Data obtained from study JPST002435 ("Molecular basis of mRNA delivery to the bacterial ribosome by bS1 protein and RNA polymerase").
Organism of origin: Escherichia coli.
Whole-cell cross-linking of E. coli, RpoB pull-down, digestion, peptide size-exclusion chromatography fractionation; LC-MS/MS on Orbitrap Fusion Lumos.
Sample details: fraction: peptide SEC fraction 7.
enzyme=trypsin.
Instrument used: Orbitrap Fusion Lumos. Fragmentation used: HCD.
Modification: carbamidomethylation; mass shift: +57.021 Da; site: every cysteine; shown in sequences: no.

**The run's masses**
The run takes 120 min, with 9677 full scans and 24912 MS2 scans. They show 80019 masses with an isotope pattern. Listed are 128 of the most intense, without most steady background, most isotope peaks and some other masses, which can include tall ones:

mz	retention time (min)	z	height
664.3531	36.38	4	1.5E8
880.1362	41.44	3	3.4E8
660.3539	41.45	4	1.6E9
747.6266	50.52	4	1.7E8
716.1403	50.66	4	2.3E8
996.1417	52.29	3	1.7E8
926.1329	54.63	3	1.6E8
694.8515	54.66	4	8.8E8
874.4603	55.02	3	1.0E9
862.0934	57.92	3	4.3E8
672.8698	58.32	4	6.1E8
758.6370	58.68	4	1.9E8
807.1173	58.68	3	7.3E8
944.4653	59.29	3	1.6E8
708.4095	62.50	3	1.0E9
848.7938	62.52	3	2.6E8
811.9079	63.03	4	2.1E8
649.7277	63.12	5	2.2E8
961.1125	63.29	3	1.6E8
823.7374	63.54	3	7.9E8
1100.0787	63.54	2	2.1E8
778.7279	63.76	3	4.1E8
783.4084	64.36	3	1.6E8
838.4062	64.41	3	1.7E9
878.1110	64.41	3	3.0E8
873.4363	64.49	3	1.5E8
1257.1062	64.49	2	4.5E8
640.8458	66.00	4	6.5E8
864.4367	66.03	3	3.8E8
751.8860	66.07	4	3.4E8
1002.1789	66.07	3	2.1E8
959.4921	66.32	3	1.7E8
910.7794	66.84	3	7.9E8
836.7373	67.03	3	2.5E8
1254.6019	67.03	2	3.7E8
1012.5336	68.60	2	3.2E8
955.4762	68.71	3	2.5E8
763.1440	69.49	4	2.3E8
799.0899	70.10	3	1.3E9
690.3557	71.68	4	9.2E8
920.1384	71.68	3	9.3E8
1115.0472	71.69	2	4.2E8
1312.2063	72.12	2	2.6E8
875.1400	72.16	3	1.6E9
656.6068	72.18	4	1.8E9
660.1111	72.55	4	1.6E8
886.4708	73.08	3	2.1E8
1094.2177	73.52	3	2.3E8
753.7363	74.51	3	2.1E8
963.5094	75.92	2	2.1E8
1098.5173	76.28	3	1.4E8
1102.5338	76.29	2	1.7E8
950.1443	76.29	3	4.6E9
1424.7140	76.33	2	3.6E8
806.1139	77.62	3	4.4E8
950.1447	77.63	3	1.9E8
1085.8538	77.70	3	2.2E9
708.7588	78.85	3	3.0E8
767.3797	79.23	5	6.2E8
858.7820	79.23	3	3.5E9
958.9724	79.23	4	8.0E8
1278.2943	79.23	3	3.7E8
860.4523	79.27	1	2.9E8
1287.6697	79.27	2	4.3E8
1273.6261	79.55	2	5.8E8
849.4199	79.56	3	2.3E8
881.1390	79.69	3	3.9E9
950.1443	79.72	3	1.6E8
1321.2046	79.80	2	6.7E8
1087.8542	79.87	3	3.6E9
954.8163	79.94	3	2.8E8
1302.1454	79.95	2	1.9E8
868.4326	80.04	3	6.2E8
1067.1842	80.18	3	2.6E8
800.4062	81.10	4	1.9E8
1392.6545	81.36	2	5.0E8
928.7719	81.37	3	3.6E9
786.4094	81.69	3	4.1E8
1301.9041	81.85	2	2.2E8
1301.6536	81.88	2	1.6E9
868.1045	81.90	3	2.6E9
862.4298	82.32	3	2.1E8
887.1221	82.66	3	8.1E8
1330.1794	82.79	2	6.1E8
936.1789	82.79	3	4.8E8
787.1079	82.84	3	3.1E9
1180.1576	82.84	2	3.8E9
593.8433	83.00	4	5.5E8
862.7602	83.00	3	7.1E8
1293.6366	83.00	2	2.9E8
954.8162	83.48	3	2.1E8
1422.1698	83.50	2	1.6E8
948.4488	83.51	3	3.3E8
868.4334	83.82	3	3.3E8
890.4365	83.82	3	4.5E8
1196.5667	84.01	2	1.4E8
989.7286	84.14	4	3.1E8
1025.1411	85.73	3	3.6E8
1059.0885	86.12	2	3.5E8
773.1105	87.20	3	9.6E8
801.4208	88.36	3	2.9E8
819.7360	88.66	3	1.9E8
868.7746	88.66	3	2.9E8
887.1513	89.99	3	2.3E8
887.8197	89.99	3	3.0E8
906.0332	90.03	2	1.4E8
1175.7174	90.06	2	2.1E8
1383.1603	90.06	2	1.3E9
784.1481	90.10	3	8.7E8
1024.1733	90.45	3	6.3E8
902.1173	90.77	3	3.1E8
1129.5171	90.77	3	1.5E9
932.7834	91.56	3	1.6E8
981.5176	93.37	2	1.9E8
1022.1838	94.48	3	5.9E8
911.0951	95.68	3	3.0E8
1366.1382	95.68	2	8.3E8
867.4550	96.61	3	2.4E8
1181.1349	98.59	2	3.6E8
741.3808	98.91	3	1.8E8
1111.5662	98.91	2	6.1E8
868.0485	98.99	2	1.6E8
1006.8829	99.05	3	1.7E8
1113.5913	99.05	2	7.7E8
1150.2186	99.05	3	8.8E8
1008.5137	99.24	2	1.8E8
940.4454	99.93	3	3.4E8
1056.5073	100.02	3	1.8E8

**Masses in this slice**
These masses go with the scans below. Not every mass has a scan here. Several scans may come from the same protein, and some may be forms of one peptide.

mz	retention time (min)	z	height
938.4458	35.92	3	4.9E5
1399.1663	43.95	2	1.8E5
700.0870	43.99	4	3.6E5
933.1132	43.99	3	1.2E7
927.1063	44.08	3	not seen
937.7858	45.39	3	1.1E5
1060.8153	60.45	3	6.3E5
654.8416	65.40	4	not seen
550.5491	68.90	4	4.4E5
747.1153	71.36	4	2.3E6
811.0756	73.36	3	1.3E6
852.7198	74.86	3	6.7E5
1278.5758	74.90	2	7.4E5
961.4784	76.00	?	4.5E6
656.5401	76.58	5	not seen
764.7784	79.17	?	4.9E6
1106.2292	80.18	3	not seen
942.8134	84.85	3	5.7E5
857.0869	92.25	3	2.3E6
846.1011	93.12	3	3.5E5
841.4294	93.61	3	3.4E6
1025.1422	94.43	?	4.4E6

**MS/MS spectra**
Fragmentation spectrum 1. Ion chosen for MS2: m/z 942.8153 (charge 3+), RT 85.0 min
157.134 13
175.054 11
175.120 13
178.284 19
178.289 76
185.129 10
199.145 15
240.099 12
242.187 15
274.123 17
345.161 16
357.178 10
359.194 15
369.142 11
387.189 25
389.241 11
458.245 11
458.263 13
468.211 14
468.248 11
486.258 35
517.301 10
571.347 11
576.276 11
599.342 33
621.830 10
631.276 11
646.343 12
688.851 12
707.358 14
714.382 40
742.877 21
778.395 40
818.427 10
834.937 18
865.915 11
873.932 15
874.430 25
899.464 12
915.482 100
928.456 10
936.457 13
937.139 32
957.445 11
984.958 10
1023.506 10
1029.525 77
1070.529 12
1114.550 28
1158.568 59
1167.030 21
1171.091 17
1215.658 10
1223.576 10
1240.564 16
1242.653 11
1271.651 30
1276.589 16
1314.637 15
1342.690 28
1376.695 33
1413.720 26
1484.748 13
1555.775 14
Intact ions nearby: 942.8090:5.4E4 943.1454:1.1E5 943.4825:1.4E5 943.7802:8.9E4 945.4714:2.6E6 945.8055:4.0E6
Possible sequences:
1) GTDIVLGGSWQAEVAALENPTAEQIEK	99%
Labelled peaks: int AL-CO (157.134), int AL (185.129), int LEN (357.178), y6^2 (359.194), b4 (387.189), y3 (389.241), y8^2 (458.245), a5 (458.263), b5-H2O (468.248), b5 (486.258), y4 (517.301), a6 (571.347), b6 (599.342), y5 (646.343), y7 (818.427), y8 (915.482), prec-NH3^3 (937.139), y9 (1029.525), b11 (1114.550), y10 (1158.568), y22^2 (1171.091), y11 (1271.651), b13 (1314.637), y12 (1342.690), y26-NH3^2 (1376.695), prec^2 (1413.720), b15 (1484.748), b16 (1555.775)

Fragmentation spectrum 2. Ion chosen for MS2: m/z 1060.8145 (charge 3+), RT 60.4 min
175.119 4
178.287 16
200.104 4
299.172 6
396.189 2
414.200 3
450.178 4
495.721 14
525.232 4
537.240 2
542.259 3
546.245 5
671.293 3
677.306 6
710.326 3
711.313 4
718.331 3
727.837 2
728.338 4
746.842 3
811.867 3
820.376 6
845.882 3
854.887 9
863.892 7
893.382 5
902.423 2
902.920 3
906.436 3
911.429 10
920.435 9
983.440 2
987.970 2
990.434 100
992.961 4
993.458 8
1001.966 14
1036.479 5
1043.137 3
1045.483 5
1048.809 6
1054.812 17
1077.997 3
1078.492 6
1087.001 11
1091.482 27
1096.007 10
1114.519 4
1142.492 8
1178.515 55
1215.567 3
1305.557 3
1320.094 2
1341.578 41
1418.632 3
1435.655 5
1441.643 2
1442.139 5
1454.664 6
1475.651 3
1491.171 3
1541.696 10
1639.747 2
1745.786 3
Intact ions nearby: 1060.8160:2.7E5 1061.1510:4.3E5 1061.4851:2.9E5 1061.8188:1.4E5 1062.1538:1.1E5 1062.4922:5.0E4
Possible sequences:
1) QAVDQWKEETGYGFSLYSTPSENLCDR	99%
Labelled peaks: y1 (175.119), b2 (200.104), b3 (299.172), b4-H2O (396.189), b4 (414.200), y3 (450.178), y8^2 (495.721), b5-NH3 (525.232), y9-H2O^2 (537.240), b5 (542.259), y9^2 (546.245), y11^2 (671.293), y5 (677.306), b6-H2O (710.326), b6-NH3 (711.313), b12^2 (718.331), y12^2 (727.837), b6 (728.338), b13^2 (746.842), b14-NH3^2 (811.867), b14^2 (820.376), b15-H2O^2 (854.887), b15^2 (863.892), y7 (893.382), b16-H2O^2 (911.429), b16^2 (920.435), y17^2 (983.440), y8 (990.434), b17-H2O^2 (992.961), b17-NH3^2 (993.458), b17^2 (1001.966), b18-H2O^2 (1036.479), b18^2 (1045.483), prec-H2O^3 (1054.812), b19-H2O^2 (1087.001), y9 (1091.482), b19^2 (1096.007), b9 (1114.519), y10 (1178.515), b10 (1215.567), y22^2 (1320.094), y11 (1341.578), b12-NH3 (1418.632), b12 (1435.655), y24^2 (1441.643), y24^2 13C (1442.139), y12 (1454.664), b13-NH3 (1475.651), y25^2 (1491.171), y13 (1541.696), b14 (1639.747), y15 (1745.786)

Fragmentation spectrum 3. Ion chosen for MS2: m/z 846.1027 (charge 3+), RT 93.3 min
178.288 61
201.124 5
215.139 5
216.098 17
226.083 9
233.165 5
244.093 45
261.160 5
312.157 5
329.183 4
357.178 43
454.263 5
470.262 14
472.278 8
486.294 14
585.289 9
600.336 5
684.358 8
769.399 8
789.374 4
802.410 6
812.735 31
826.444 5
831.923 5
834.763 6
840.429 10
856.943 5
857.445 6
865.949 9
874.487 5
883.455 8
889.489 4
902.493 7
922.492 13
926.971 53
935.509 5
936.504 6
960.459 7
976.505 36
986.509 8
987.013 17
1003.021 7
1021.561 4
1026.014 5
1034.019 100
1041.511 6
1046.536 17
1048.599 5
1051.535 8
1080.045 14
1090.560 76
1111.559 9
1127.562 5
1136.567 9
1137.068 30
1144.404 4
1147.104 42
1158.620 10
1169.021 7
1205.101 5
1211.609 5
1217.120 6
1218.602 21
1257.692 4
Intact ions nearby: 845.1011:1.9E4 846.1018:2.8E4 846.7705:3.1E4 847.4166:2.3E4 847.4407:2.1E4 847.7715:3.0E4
Possible sequences: unknown

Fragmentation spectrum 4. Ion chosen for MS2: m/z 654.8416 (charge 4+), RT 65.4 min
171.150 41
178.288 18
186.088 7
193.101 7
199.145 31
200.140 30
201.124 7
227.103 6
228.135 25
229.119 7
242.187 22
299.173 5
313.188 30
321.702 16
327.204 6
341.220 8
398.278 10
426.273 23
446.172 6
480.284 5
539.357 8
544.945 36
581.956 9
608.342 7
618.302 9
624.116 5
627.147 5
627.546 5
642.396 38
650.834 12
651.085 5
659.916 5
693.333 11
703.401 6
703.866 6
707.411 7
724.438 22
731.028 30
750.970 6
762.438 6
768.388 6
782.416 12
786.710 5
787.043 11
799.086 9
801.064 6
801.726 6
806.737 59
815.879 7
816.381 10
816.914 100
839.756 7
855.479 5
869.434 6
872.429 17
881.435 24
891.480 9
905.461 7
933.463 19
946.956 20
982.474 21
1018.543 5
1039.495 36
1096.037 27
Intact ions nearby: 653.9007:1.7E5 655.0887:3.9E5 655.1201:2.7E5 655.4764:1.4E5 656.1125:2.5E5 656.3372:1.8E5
Possible sequences:
1) VVNIINAMEPEMEKLSDEELKGK	99%
Labelled peaks: a2 (171.150), int NA (186.088), b2 (199.145), int NI-CO (200.140), int LS (201.124), int EP (227.103), int NI (228.135), int KL (242.187), int INA (299.173), b3 (313.188), int VNI (327.204), int NII (341.220), a4 (398.278), b4 (426.273), int NAME (446.172), b5 (539.357), y14^3 (544.945), y18^3 (693.333), y6 (703.401), y12^2 (703.866), b7-NH3 (707.411), b7 (724.438), y19^3 (731.028), y13^2 (768.388), y21^3 (806.737), y14^2 (816.914), y22^3 (839.756), b8 (855.479), y15-H2O^2 (872.429), y15^2 (881.435), y8 (905.461), y16^2 (946.956), y17^2 (982.474), y9 (1018.543), y18^2 (1039.495), y19^2 (1096.037)

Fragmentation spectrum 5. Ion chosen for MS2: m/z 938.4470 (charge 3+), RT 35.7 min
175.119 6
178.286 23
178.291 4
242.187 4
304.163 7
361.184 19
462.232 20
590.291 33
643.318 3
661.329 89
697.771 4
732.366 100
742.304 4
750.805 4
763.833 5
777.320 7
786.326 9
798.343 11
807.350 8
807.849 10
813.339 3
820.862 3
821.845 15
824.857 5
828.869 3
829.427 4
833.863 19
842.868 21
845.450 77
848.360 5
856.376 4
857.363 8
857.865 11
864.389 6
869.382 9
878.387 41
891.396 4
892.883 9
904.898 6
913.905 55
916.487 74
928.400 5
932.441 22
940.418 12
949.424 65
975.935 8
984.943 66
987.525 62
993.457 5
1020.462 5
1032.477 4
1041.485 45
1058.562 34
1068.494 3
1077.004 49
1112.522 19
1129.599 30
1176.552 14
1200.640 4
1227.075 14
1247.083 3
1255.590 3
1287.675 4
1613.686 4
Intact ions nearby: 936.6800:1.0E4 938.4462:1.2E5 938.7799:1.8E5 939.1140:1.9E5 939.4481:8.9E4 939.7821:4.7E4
Possible sequences:
1) LAQM[+15.9949]QQLSHQDDDSAAAAALAAQTGER	99%
Labelled peaks: y1 (175.119), y2 (304.163), y3 (361.184), y4 (462.232), y5 (590.291), y6-H2O (643.318), y6 (661.329), y7 (732.366), b13^2 (763.833), b14-H2O^2 (798.343), b14^2 (807.350), b14^2 13C (807.849), b7 (829.427), b15-H2O^2 (833.863), b15^2 (842.868), y8 (845.450), b16-H2O^2 (869.382), b16^2 (878.387), b17-H2O^2 (904.898), b17^2 (913.905), y9 (916.487), prec-H2O^3 (932.441), b18-H2O^2 (940.418), b18^2 (949.424), b19-H2O^2 (975.935), b19^2 (984.943), y10 (987.525), b20-H2O^2 (1032.477), b20^2 (1041.485), y11 (1058.562), b21-NH3^2 (1068.494), b21^2 (1077.004), b22^2 (1112.522), y12 (1129.599), b23^2 (1176.552), y13 (1200.640), b24^2 (1227.075), b25-NH3^2 (1247.083), b25^2 (1255.590), y14 (1287.675), b14 (1613.686)

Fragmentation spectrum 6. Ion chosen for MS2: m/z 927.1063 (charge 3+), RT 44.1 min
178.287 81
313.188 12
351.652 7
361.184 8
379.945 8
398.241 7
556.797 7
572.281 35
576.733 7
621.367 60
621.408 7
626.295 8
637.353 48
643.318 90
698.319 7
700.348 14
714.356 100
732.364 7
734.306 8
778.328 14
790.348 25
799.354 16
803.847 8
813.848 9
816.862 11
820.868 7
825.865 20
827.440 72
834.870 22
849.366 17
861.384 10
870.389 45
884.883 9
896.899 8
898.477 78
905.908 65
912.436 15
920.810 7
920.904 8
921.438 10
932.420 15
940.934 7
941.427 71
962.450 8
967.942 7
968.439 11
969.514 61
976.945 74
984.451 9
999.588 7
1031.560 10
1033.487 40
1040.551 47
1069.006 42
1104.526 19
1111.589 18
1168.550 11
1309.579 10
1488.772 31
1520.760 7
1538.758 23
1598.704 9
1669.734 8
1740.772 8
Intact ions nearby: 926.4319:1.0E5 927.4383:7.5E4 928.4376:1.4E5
Possible sequences:
1) LAQMQQLSHQDDDSAAAAALAAQT[-18.0106]GER	75%
2) LAQMQQLSHQDDDSAAAAALAAQTGE[-18.0106]R	15%
Same sequence; the site is what is uncertain.
Labelled peaks for the leading candidate: b3 (313.188), y3 (361.184), y6-NH3 (626.295), y6 (643.318), b12^2 (698.319), b6 (700.348), y7 (714.356), b14-H2O^2 (790.348), b14^2 (799.354), b15-H2O^2 (825.865), y8 (827.440), b15^2 (834.870), b16-H2O^2 (861.384), b16^2 (870.389), b17-H2O^2 (896.899), y9 (898.477), b17^2 (905.908), prec-NH3^3 (921.438), b18-H2O^2 (932.420), b18^2 (941.427), b19-H2O^2 (967.942), b19-NH3^2 (968.439), y10 (969.514), b19^2 (976.945), b20^2 (1033.487), y11 (1040.551), b21^2 (1069.006), b22^2 (1104.526), y12 (1111.589), b23^2 (1168.550)

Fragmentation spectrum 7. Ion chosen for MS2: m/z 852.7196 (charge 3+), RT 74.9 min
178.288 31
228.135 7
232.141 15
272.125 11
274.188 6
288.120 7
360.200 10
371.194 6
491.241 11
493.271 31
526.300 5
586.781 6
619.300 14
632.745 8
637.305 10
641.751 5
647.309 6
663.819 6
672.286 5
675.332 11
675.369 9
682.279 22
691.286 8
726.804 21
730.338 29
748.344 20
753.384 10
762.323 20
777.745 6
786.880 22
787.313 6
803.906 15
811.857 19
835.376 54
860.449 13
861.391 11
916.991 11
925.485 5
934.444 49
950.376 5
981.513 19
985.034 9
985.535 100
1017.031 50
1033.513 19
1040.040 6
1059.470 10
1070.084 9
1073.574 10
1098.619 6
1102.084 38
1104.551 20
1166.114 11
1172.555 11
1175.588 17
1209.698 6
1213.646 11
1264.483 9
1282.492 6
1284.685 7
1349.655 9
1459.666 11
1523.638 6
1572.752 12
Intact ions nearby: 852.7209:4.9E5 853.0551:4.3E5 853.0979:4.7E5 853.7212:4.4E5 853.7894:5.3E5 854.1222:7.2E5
Possible sequences:
1) AAEVDDADYCATVAAVVSEQMQGR	99%
Labelled peaks: y2 (232.141), b3 (272.125), y3 (360.200), b4 (371.194), y4 (491.241), y5 (619.300), b7 (672.286), y6-H2O (730.338), y6 (748.344), b8 (787.313), y7 (835.376), y8 (934.444), b9 (950.376), y9 (1033.513), y10 (1104.551), y11 (1175.588), b12-H2O (1264.483), b12 (1282.492), b15 (1523.638)
Probably mixed in: GAVQGIAELITRPGLM[+15.9949]NVDFADVR (3+, m/z 853.46): b3 (228.135), y2 (274.188), b6 (526.300), b12 (1209.698), y12 (1349.655)

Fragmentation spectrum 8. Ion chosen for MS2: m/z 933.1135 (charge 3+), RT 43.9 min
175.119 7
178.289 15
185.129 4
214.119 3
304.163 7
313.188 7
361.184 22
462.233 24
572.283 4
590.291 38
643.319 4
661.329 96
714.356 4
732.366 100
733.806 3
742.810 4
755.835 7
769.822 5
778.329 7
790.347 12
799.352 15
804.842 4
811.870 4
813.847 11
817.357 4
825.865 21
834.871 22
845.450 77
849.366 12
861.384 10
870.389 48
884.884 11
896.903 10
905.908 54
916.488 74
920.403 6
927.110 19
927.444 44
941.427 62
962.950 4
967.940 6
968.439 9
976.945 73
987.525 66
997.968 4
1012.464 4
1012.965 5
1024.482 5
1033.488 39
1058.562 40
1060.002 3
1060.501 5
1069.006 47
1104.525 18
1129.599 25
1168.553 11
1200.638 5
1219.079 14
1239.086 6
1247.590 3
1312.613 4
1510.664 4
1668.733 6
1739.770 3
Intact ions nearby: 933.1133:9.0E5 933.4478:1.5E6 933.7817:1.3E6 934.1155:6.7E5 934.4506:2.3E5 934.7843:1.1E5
Relative to scan 5, the neutral mass is about 16.00 Da lighter. Recurring here: that scan's y6, y7, y8, y9, y10, y11, y12 and y13. Moved by the same mass, divided by the ion's charge: that scan's b13^2 to 755.835, b14^2 to 799.352, b15^2 to 834.871, b16^2 to 870.389, b17^2 to 905.908.
Possible sequences:
1) LAQMQQLSHQDDDSAAAAALAAQTGER	99%
Labelled peaks: y1 (175.119), b2 (185.129), int AAA (214.119), y2 (304.163), b3 (313.188), y3 (361.184), y4 (462.233), b5 (572.283), y5 (590.291), y6-H2O (643.319), y6 (661.329), y7-H2O (714.356), y7 (732.366), b13^2 (755.835), b14-H2O^2 (790.347), b14^2 (799.352), b15-H2O^2 (825.865), b15^2 (834.871), y8 (845.450), b16-H2O^2 (861.384), b16^2 (870.389), b17-H2O^2 (896.903), b17^2 (905.908), y9 (916.488), prec-H2O^3 (927.110), prec-NH3^3 (927.444), b18^2 (941.427), b19-H2O^2 (967.940), b19-NH3^2 (968.439), b19^2 (976.945), y10 (987.525), b20-H2O^2 (1024.482), b20^2 (1033.488), y11 (1058.562), b21-H2O^2 (1060.002), b21-NH3^2 (1060.501), b21^2 (1069.006), b22^2 (1104.525), y12 (1129.599), b23^2 (1168.553), y13 (1200.638), b24^2 (1219.079), b25-NH3^2 (1239.086), b25^2 (1247.590), b13 (1510.664), b15 (1668.733), b16 (1739.770)

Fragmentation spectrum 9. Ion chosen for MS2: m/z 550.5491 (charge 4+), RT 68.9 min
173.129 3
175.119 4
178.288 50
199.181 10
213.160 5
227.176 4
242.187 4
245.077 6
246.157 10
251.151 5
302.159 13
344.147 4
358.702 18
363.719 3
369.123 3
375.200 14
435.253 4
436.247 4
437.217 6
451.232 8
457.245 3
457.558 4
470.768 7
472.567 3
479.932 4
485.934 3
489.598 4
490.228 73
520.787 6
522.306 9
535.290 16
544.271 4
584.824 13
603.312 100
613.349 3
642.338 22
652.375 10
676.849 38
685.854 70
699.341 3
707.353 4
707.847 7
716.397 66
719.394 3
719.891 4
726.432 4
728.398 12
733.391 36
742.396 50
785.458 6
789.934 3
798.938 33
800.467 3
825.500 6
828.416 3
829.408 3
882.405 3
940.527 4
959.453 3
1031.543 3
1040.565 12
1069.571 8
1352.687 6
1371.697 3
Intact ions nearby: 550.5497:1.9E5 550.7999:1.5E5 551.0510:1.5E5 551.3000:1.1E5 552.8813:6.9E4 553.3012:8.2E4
Possible sequences:
1) KLHYALVDEVDSILIDEAR	99%
Labelled peaks: y1 (175.119), int IL-CO (199.181), int LV (213.160), int IL (227.176), b2 (242.187), int DE (245.077), y2 (246.157), int LH (251.151), y5^2 (302.159), int VDE (344.147), y6^2 (358.702), b6^2 (363.719), y3 (375.200), b8^2 (470.768), y4 (490.228), b9^2 (535.290), b10^2 (584.824), y5 (603.312), b5 (613.349), b11^2 (642.338), b12-H2O^2 (676.849), b12^2 (685.854), y6 (716.397), b6 (726.432), b13-H2O^2 (733.391), b13^2 (742.396), b14-H2O^2 (789.934), b14^2 (798.938), b7 (825.500), b8 (940.527), y9 (1031.543), b9 (1069.571), b12-H2O (1352.687)

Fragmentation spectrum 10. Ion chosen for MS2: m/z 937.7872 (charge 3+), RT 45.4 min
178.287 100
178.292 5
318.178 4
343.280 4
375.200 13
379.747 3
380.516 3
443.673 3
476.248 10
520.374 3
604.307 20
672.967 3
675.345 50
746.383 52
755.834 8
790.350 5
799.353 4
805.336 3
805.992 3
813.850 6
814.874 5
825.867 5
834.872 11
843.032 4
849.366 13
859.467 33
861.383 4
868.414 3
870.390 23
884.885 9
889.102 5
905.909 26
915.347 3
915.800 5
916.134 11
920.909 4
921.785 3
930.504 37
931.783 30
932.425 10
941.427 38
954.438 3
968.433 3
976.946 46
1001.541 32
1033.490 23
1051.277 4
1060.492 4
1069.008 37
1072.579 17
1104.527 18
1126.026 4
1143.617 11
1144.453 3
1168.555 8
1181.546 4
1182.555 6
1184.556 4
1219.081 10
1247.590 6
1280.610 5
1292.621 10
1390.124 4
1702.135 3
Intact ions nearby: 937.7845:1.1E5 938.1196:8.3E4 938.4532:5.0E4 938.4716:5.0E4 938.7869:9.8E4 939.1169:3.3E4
Compared with scan 8, the neutral mass is about 14.02 Da heavier. Recurring here: scan 8's b18^2, b19^2, b20^2, b21^2, b22^2, b23^2, b24^2 and b25^2. Shifted by that mass: scan 8's y2 to 318.178, y3 to 375.200, y4 to 476.248, y5 to 604.307, y6 to 675.345.
Possible sequences:
1) LAQMQQLSHQDDDSAAAAALAAQTGE[+14.0157]R	85%
Labelled peaks: y2 (318.178), y3 (375.200), y4 (476.248), y5 (604.307), y6 (675.345), y7 (746.383), b13^2 (755.834), b14-H2O^2 (790.350), b14^2 (799.353), b15-H2O^2 (825.867), b15^2 (834.872), y8 (859.467), b16-H2O^2 (861.383), b16^2 (870.390), b17^2 (905.909), y9 (930.504), prec-H2O^3 (931.783), b18-H2O^2 (932.425), b18^2 (941.427), b19-NH3^2 (968.433), b19^2 (976.946), y10 (1001.541), b20^2 (1033.490), b21-NH3^2 (1060.492), b21^2 (1069.008), y11 (1072.579), b22^2 (1104.527), y12 (1143.617), b23^2 (1168.555), y23^2 (1184.556), b24^2 (1219.081), b25^2 (1247.590), b11 (1280.610)

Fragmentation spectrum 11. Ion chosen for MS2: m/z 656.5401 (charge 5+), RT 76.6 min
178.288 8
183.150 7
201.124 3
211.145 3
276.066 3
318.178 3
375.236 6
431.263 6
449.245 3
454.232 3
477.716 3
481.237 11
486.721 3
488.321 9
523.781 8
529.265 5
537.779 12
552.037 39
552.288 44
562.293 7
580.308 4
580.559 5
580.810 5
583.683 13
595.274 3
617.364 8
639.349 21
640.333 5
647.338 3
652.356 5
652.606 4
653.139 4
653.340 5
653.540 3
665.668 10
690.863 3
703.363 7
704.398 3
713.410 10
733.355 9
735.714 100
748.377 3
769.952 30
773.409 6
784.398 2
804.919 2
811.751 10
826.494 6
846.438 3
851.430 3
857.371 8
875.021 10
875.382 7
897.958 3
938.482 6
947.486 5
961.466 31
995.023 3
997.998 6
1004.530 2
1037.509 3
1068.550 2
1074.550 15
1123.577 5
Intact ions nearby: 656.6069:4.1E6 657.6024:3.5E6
Possible sequences:
1) LKNDFDLDLPIAEWLDKEPELHEETLR	99%
Labelled peaks: int LP-CO (183.150), int LP (211.145), y7^2 (449.245), b4-NH3 (454.232), b8^2 (481.237), b9-NH3^2 (529.265), b9^2 (537.779), y9^2 (562.293), y5 (647.338), prec-NH3^5 (653.139), prec-NH3^5 13C (653.340), prec-NH3^5 13C2 (653.540), y16^3 (665.668), y11^2 (690.863), y17^3 (703.363), b6 (733.355), y18^3 (735.714), y12^2 (748.377), y19^3 (773.409), y6 (784.398), y13^2 (804.919), y20^3 (811.751), b7 (846.438), y14^2 (897.958), b8 (961.466), y16^2 (997.998), b9 (1074.550), y9 (1123.577)
Probably mixed in: EEKPEFDPILLRPVDDLELTVR (4+, m/z 656.61): y3 (375.236), y4 (488.321), y5 (617.364), b7 (875.382)

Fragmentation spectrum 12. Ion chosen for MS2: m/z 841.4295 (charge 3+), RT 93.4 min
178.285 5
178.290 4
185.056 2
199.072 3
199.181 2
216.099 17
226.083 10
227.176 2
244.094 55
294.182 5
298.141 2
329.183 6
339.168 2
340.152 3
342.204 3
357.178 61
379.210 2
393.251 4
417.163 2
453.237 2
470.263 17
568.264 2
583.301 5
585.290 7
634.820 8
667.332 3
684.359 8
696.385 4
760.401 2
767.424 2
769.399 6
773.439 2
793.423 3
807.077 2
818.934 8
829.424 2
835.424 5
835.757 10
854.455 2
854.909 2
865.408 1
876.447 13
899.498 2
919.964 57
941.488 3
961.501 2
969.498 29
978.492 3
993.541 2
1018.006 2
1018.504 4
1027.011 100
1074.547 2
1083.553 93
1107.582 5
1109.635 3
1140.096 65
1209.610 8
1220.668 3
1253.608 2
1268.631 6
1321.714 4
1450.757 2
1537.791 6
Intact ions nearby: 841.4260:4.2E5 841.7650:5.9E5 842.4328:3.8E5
Possible sequences:
1) NELLDVSDVSETINSIREDVFK	99%
Labelled peaks: int LL-CO (199.181), a2 (216.099), b2-H2O (226.083), int LL (227.176), b2 (244.094), y2 (294.182), a3 (329.183), b3-H2O (339.168), b3-NH3 (340.152), int LLD (342.204), b3 (357.178), y3 (393.251), int DVSD (417.163), b4-NH3 (453.237), b4 (470.263), b5-NH3 (568.264), b5 (585.290), b6-NH3 (667.332), b6 (684.359), y13-H2O^2 (760.401), y13^2 (769.399), y6 (793.423), y14^2 (818.934), prec-H2O^3 (835.424), prec-NH3^3 (835.757), y15^2 (876.447), y16^2 (919.964), y17^2 (969.498), y8 (993.541), y18-H2O^2 (1018.006), y18-NH3^2 (1018.504), y18^2 (1027.011), y19-H2O^2 (1074.547), y19^2 (1083.553), y9 (1107.582), y20^2 (1140.096), y10 (1220.668), y11 (1321.714), y12 (1450.757), y13 (1537.791)

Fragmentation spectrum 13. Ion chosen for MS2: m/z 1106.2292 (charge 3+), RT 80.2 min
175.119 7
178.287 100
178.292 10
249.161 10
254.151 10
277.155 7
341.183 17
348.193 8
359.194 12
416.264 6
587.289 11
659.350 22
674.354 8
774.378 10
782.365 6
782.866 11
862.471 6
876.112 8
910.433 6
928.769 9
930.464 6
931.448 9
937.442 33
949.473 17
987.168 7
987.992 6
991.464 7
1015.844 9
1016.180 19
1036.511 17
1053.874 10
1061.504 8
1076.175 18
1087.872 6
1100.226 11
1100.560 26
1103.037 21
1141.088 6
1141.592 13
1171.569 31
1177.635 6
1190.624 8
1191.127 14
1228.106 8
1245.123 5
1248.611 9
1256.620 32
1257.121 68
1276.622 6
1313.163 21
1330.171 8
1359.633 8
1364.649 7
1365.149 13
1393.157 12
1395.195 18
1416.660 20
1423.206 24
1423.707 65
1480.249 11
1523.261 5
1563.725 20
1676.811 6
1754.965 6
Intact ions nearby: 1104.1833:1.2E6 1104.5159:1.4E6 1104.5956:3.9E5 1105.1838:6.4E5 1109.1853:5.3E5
Possible sequences:
1) ASISLGYIGIHETINALFGGEHVYDNEQLR	99%
Labelled peaks: y1 (175.119), int YI-CO (249.161), b3-H2O (254.151), int YI (277.155), b4-H2O (341.183), b4 (359.194), y3 (416.264), y9^2 (587.289), y5 (659.350), b7-H2O (674.354), y6 (774.378), y13^2 (782.365), y13^2 13C (782.866), b9 (862.471), y16^2 (931.448), y7 (937.442), y17^2 (987.992), y27^3 (1015.844), y27^3 13C (1016.180), y8 (1036.511), prec-H2O^3 (1100.226), prec-NH3^3 (1100.560), y19^2 (1103.037), b22^2 (1141.088), b22^2 13C (1141.592), y20^2 (1171.569), b23^2 (1190.624), b23^2 13C (1191.127), y21^2 (1228.106), y22^2 (1256.620), y22^2 13C (1257.121), y23^2 (1313.163), y11 (1359.633), y12 (1416.660), y25^2 (1423.206), y25^2 13C (1423.707), y27^2 (1523.261), y13 (1563.725), y14 (1676.811)

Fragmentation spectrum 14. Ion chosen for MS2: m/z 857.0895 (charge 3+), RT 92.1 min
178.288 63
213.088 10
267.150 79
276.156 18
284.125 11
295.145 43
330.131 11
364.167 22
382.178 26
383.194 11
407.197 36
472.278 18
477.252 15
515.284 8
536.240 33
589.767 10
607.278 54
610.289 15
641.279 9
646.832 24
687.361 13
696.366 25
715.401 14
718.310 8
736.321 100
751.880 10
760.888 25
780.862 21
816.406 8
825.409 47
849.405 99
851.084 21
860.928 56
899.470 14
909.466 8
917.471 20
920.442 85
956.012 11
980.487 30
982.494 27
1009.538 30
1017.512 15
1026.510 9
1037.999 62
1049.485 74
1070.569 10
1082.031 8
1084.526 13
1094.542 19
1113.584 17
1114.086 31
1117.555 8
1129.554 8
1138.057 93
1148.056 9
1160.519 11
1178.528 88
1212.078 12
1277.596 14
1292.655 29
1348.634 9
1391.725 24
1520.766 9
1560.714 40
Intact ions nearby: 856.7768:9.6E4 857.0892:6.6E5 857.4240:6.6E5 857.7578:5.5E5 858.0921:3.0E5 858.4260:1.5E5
Possible sequences:
1) FFSIDGTKLPDAVEEAIEAEMEK	99%
Labelled peaks: int PD (213.088), a2 (267.150), y2 (276.156), int PDA (284.125), b2 (295.145), int EEA (330.131), b3-H2O (364.167), b3 (382.178), int PDAV (383.194), y3 (407.197), b4-H2O (477.252), y4 (536.240), y10^2 (589.767), y5 (607.278), b5 (610.289), int PDAVEE (641.279), b12^2 (646.832), b13-H2O^2 (687.361), b13^2 (696.366), y6-H2O (718.310), y6 (736.321), b14-H2O^2 (751.880), b14^2 (760.888), y14^2 (780.862), b15-H2O^2 (816.406), b15^2 (825.409), y7 (849.405), prec-H2O^3 (851.084), b16^2 (860.928), b17^2 (917.471), y8 (920.442), y18^2 (980.487), b9 (1009.538), b19^2 (1017.512), y19^2 (1037.999), y9 (1049.485), b20^2 (1082.031), y20^2 (1094.542), y21-NH3^2 (1129.554), y21^2 (1138.057), y10-H2O (1160.519), y10 (1178.528), b22^2 (1212.078), y11 (1277.596), b12 (1292.655), y12 (1348.634), b13 (1391.725), b14 (1520.766), y14 (1560.714)

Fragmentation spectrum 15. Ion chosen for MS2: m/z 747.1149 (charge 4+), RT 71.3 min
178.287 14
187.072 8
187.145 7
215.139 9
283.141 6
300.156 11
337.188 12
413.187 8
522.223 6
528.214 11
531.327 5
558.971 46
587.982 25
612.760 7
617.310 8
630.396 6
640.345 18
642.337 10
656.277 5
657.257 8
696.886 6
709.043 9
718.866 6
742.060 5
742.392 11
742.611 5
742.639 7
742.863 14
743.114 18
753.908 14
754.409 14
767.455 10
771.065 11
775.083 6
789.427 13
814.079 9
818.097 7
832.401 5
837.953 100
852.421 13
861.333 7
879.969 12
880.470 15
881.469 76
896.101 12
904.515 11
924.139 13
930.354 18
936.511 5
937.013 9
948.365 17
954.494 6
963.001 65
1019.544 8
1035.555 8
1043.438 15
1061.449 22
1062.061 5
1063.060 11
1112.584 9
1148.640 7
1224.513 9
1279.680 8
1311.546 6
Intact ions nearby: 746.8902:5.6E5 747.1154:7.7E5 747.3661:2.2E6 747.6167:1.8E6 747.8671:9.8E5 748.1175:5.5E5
Possible sequences:
1) EGIMDEGESLYSPANIMLMHHVTAALR	99%
Labelled peaks: b2 (187.072), int PAN (283.141), b3 (300.156), b4-H2O (413.187), b5-H2O (528.214), y5 (531.327), y15^3 (558.971), y16^3 (587.982), y6 (630.396), y11^2 (640.345), y17^3 (642.337), b6-H2O (657.257), y12^2 (696.886), y19^3 (709.043), prec-H2O^4 (742.611), prec-NH3^4 (742.863), prec-NH3^4 13C (743.114), y13^2 (753.908), y13^2 13C (754.409), y7 (767.455), y21^3 (771.065), y14^2 (789.427), y22^3 (814.079), y15^2 (837.953), y23^3 (852.421), b8 (861.333), y16^2 (881.469), y24^3 (896.101), y8 (904.515), b9-H2O (930.354), b9 (948.365), y17-NH3^2 (954.494), y17^2 (963.001), y18^2 (1019.544), y9 (1035.555), b10-H2O (1043.438), b10 (1061.449), y19^2 (1063.060), y10 (1148.640), b11 (1224.513), y11 (1279.680), b12 (1311.546)

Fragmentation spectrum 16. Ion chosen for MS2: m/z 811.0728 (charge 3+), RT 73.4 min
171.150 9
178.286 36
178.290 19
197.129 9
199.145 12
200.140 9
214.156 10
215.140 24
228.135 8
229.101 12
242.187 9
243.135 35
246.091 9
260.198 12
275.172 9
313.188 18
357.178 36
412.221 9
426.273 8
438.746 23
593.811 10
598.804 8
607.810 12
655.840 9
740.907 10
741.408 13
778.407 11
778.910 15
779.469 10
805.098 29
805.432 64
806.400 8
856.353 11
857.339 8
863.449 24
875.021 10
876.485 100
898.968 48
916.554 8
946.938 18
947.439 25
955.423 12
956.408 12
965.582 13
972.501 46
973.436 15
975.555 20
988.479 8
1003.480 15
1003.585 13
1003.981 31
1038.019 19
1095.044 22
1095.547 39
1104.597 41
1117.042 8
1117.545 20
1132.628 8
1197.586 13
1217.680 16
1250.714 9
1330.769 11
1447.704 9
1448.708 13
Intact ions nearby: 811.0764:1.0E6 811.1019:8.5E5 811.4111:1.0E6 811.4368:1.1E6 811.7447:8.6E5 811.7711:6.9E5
Against scan 4, the neutral mass is about 185.14 Da lighter. Recurring here: scan 4's b2, b3 and b4. Moved by the same mass, divided by the ion's charge: that scan's y18^2 to 946.938 (y16^2 here), y19^2 to 1003.480 (y17^2 here).
Possible sequences:
1) VVNIINAMEPEMEKLSDEELK	90%
Labelled peaks: a2 (171.150), b2 (199.145), y2-H2O (242.187), y2 (260.198), b3 (313.188), b4 (426.273), y16^2 (946.938), y16^2 13C (947.439), y17^2 (1003.480), y17^2 13C (1003.981), y19^2 (1117.042), y19^2 13C (1117.545), y12 (1447.704), y12 13C (1448.708)

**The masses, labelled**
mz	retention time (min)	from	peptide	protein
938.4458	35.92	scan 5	LAQM[+15.9949]QQLSHQDDDSAAAAALAAQTGER	secA
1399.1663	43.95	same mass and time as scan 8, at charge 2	LAQMQQLSHQDDDSAAAAALAAQTGER	secA
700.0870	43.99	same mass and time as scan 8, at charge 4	LAQMQQLSHQDDDSAAAAALAAQTGER	secA
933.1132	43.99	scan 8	LAQMQQLSHQDDDSAAAAALAAQTGER	secA
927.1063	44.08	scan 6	LAQMQQLSHQDDDSAAAAALAAQT[-18.0106]GER (site uncertain)	secA
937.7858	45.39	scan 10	LAQMQQLSHQDDDSAAAAALAAQTGE[+14.0157]R	secA
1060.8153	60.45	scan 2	QAVDQWKEETGYGFSLYSTPSENLCDR	nrdD
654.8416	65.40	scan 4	VVNIINAMEPEMEKLSDEELKGK	secA
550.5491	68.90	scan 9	KLHYALVDEVDSILIDEAR	secA
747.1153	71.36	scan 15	EGIMDEGESLYSPANIMLMHHVTAALR	secA
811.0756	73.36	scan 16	VVNIINAMEPEMEKLSDEELK	secA
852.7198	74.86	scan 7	AAEVDDADYCATVAAVVSEQMQGR	nrdD
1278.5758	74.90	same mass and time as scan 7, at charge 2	AAEVDDADYCATVAAVVSEQMQGR	nrdD
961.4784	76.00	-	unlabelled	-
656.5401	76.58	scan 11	LKNDFDLDLPIAEWLDKEPELHEETLR	secA
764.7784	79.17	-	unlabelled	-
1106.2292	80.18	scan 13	ASISLGYIGIHETINALFGGEHVYDNEQLR	nrdD
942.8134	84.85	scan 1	GTDIVLGGSWQAEVAALENPTAEQIEK	secA
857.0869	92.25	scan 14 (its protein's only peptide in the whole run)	FFSIDGTKLPDAVEEAIEAEMEK	glmM (rests on one peptide)
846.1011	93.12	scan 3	unlabelled	-
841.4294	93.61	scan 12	NELLDVSDVSETINSIREDVFK	secA
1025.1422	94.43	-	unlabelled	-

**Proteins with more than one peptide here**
- Scans 1, 4, 5, 6, 8, 9, 10, 11, 12, 15 and 16: 8 peptides of Protein translocase subunit SecA (secA, P10408). These scans cover residues 24-46, 202-220, 289-315, 510-536, 664-685, 710-736 and 851-877 of its 901 residues.
- Scans 2, 7 and 13: 3 peptides of Anaerobic ribonucleoside-triphosphate reductase (nrdD, P28903). These scans cover residues 30-53, 485-514 and 526-552 of its 712 residues.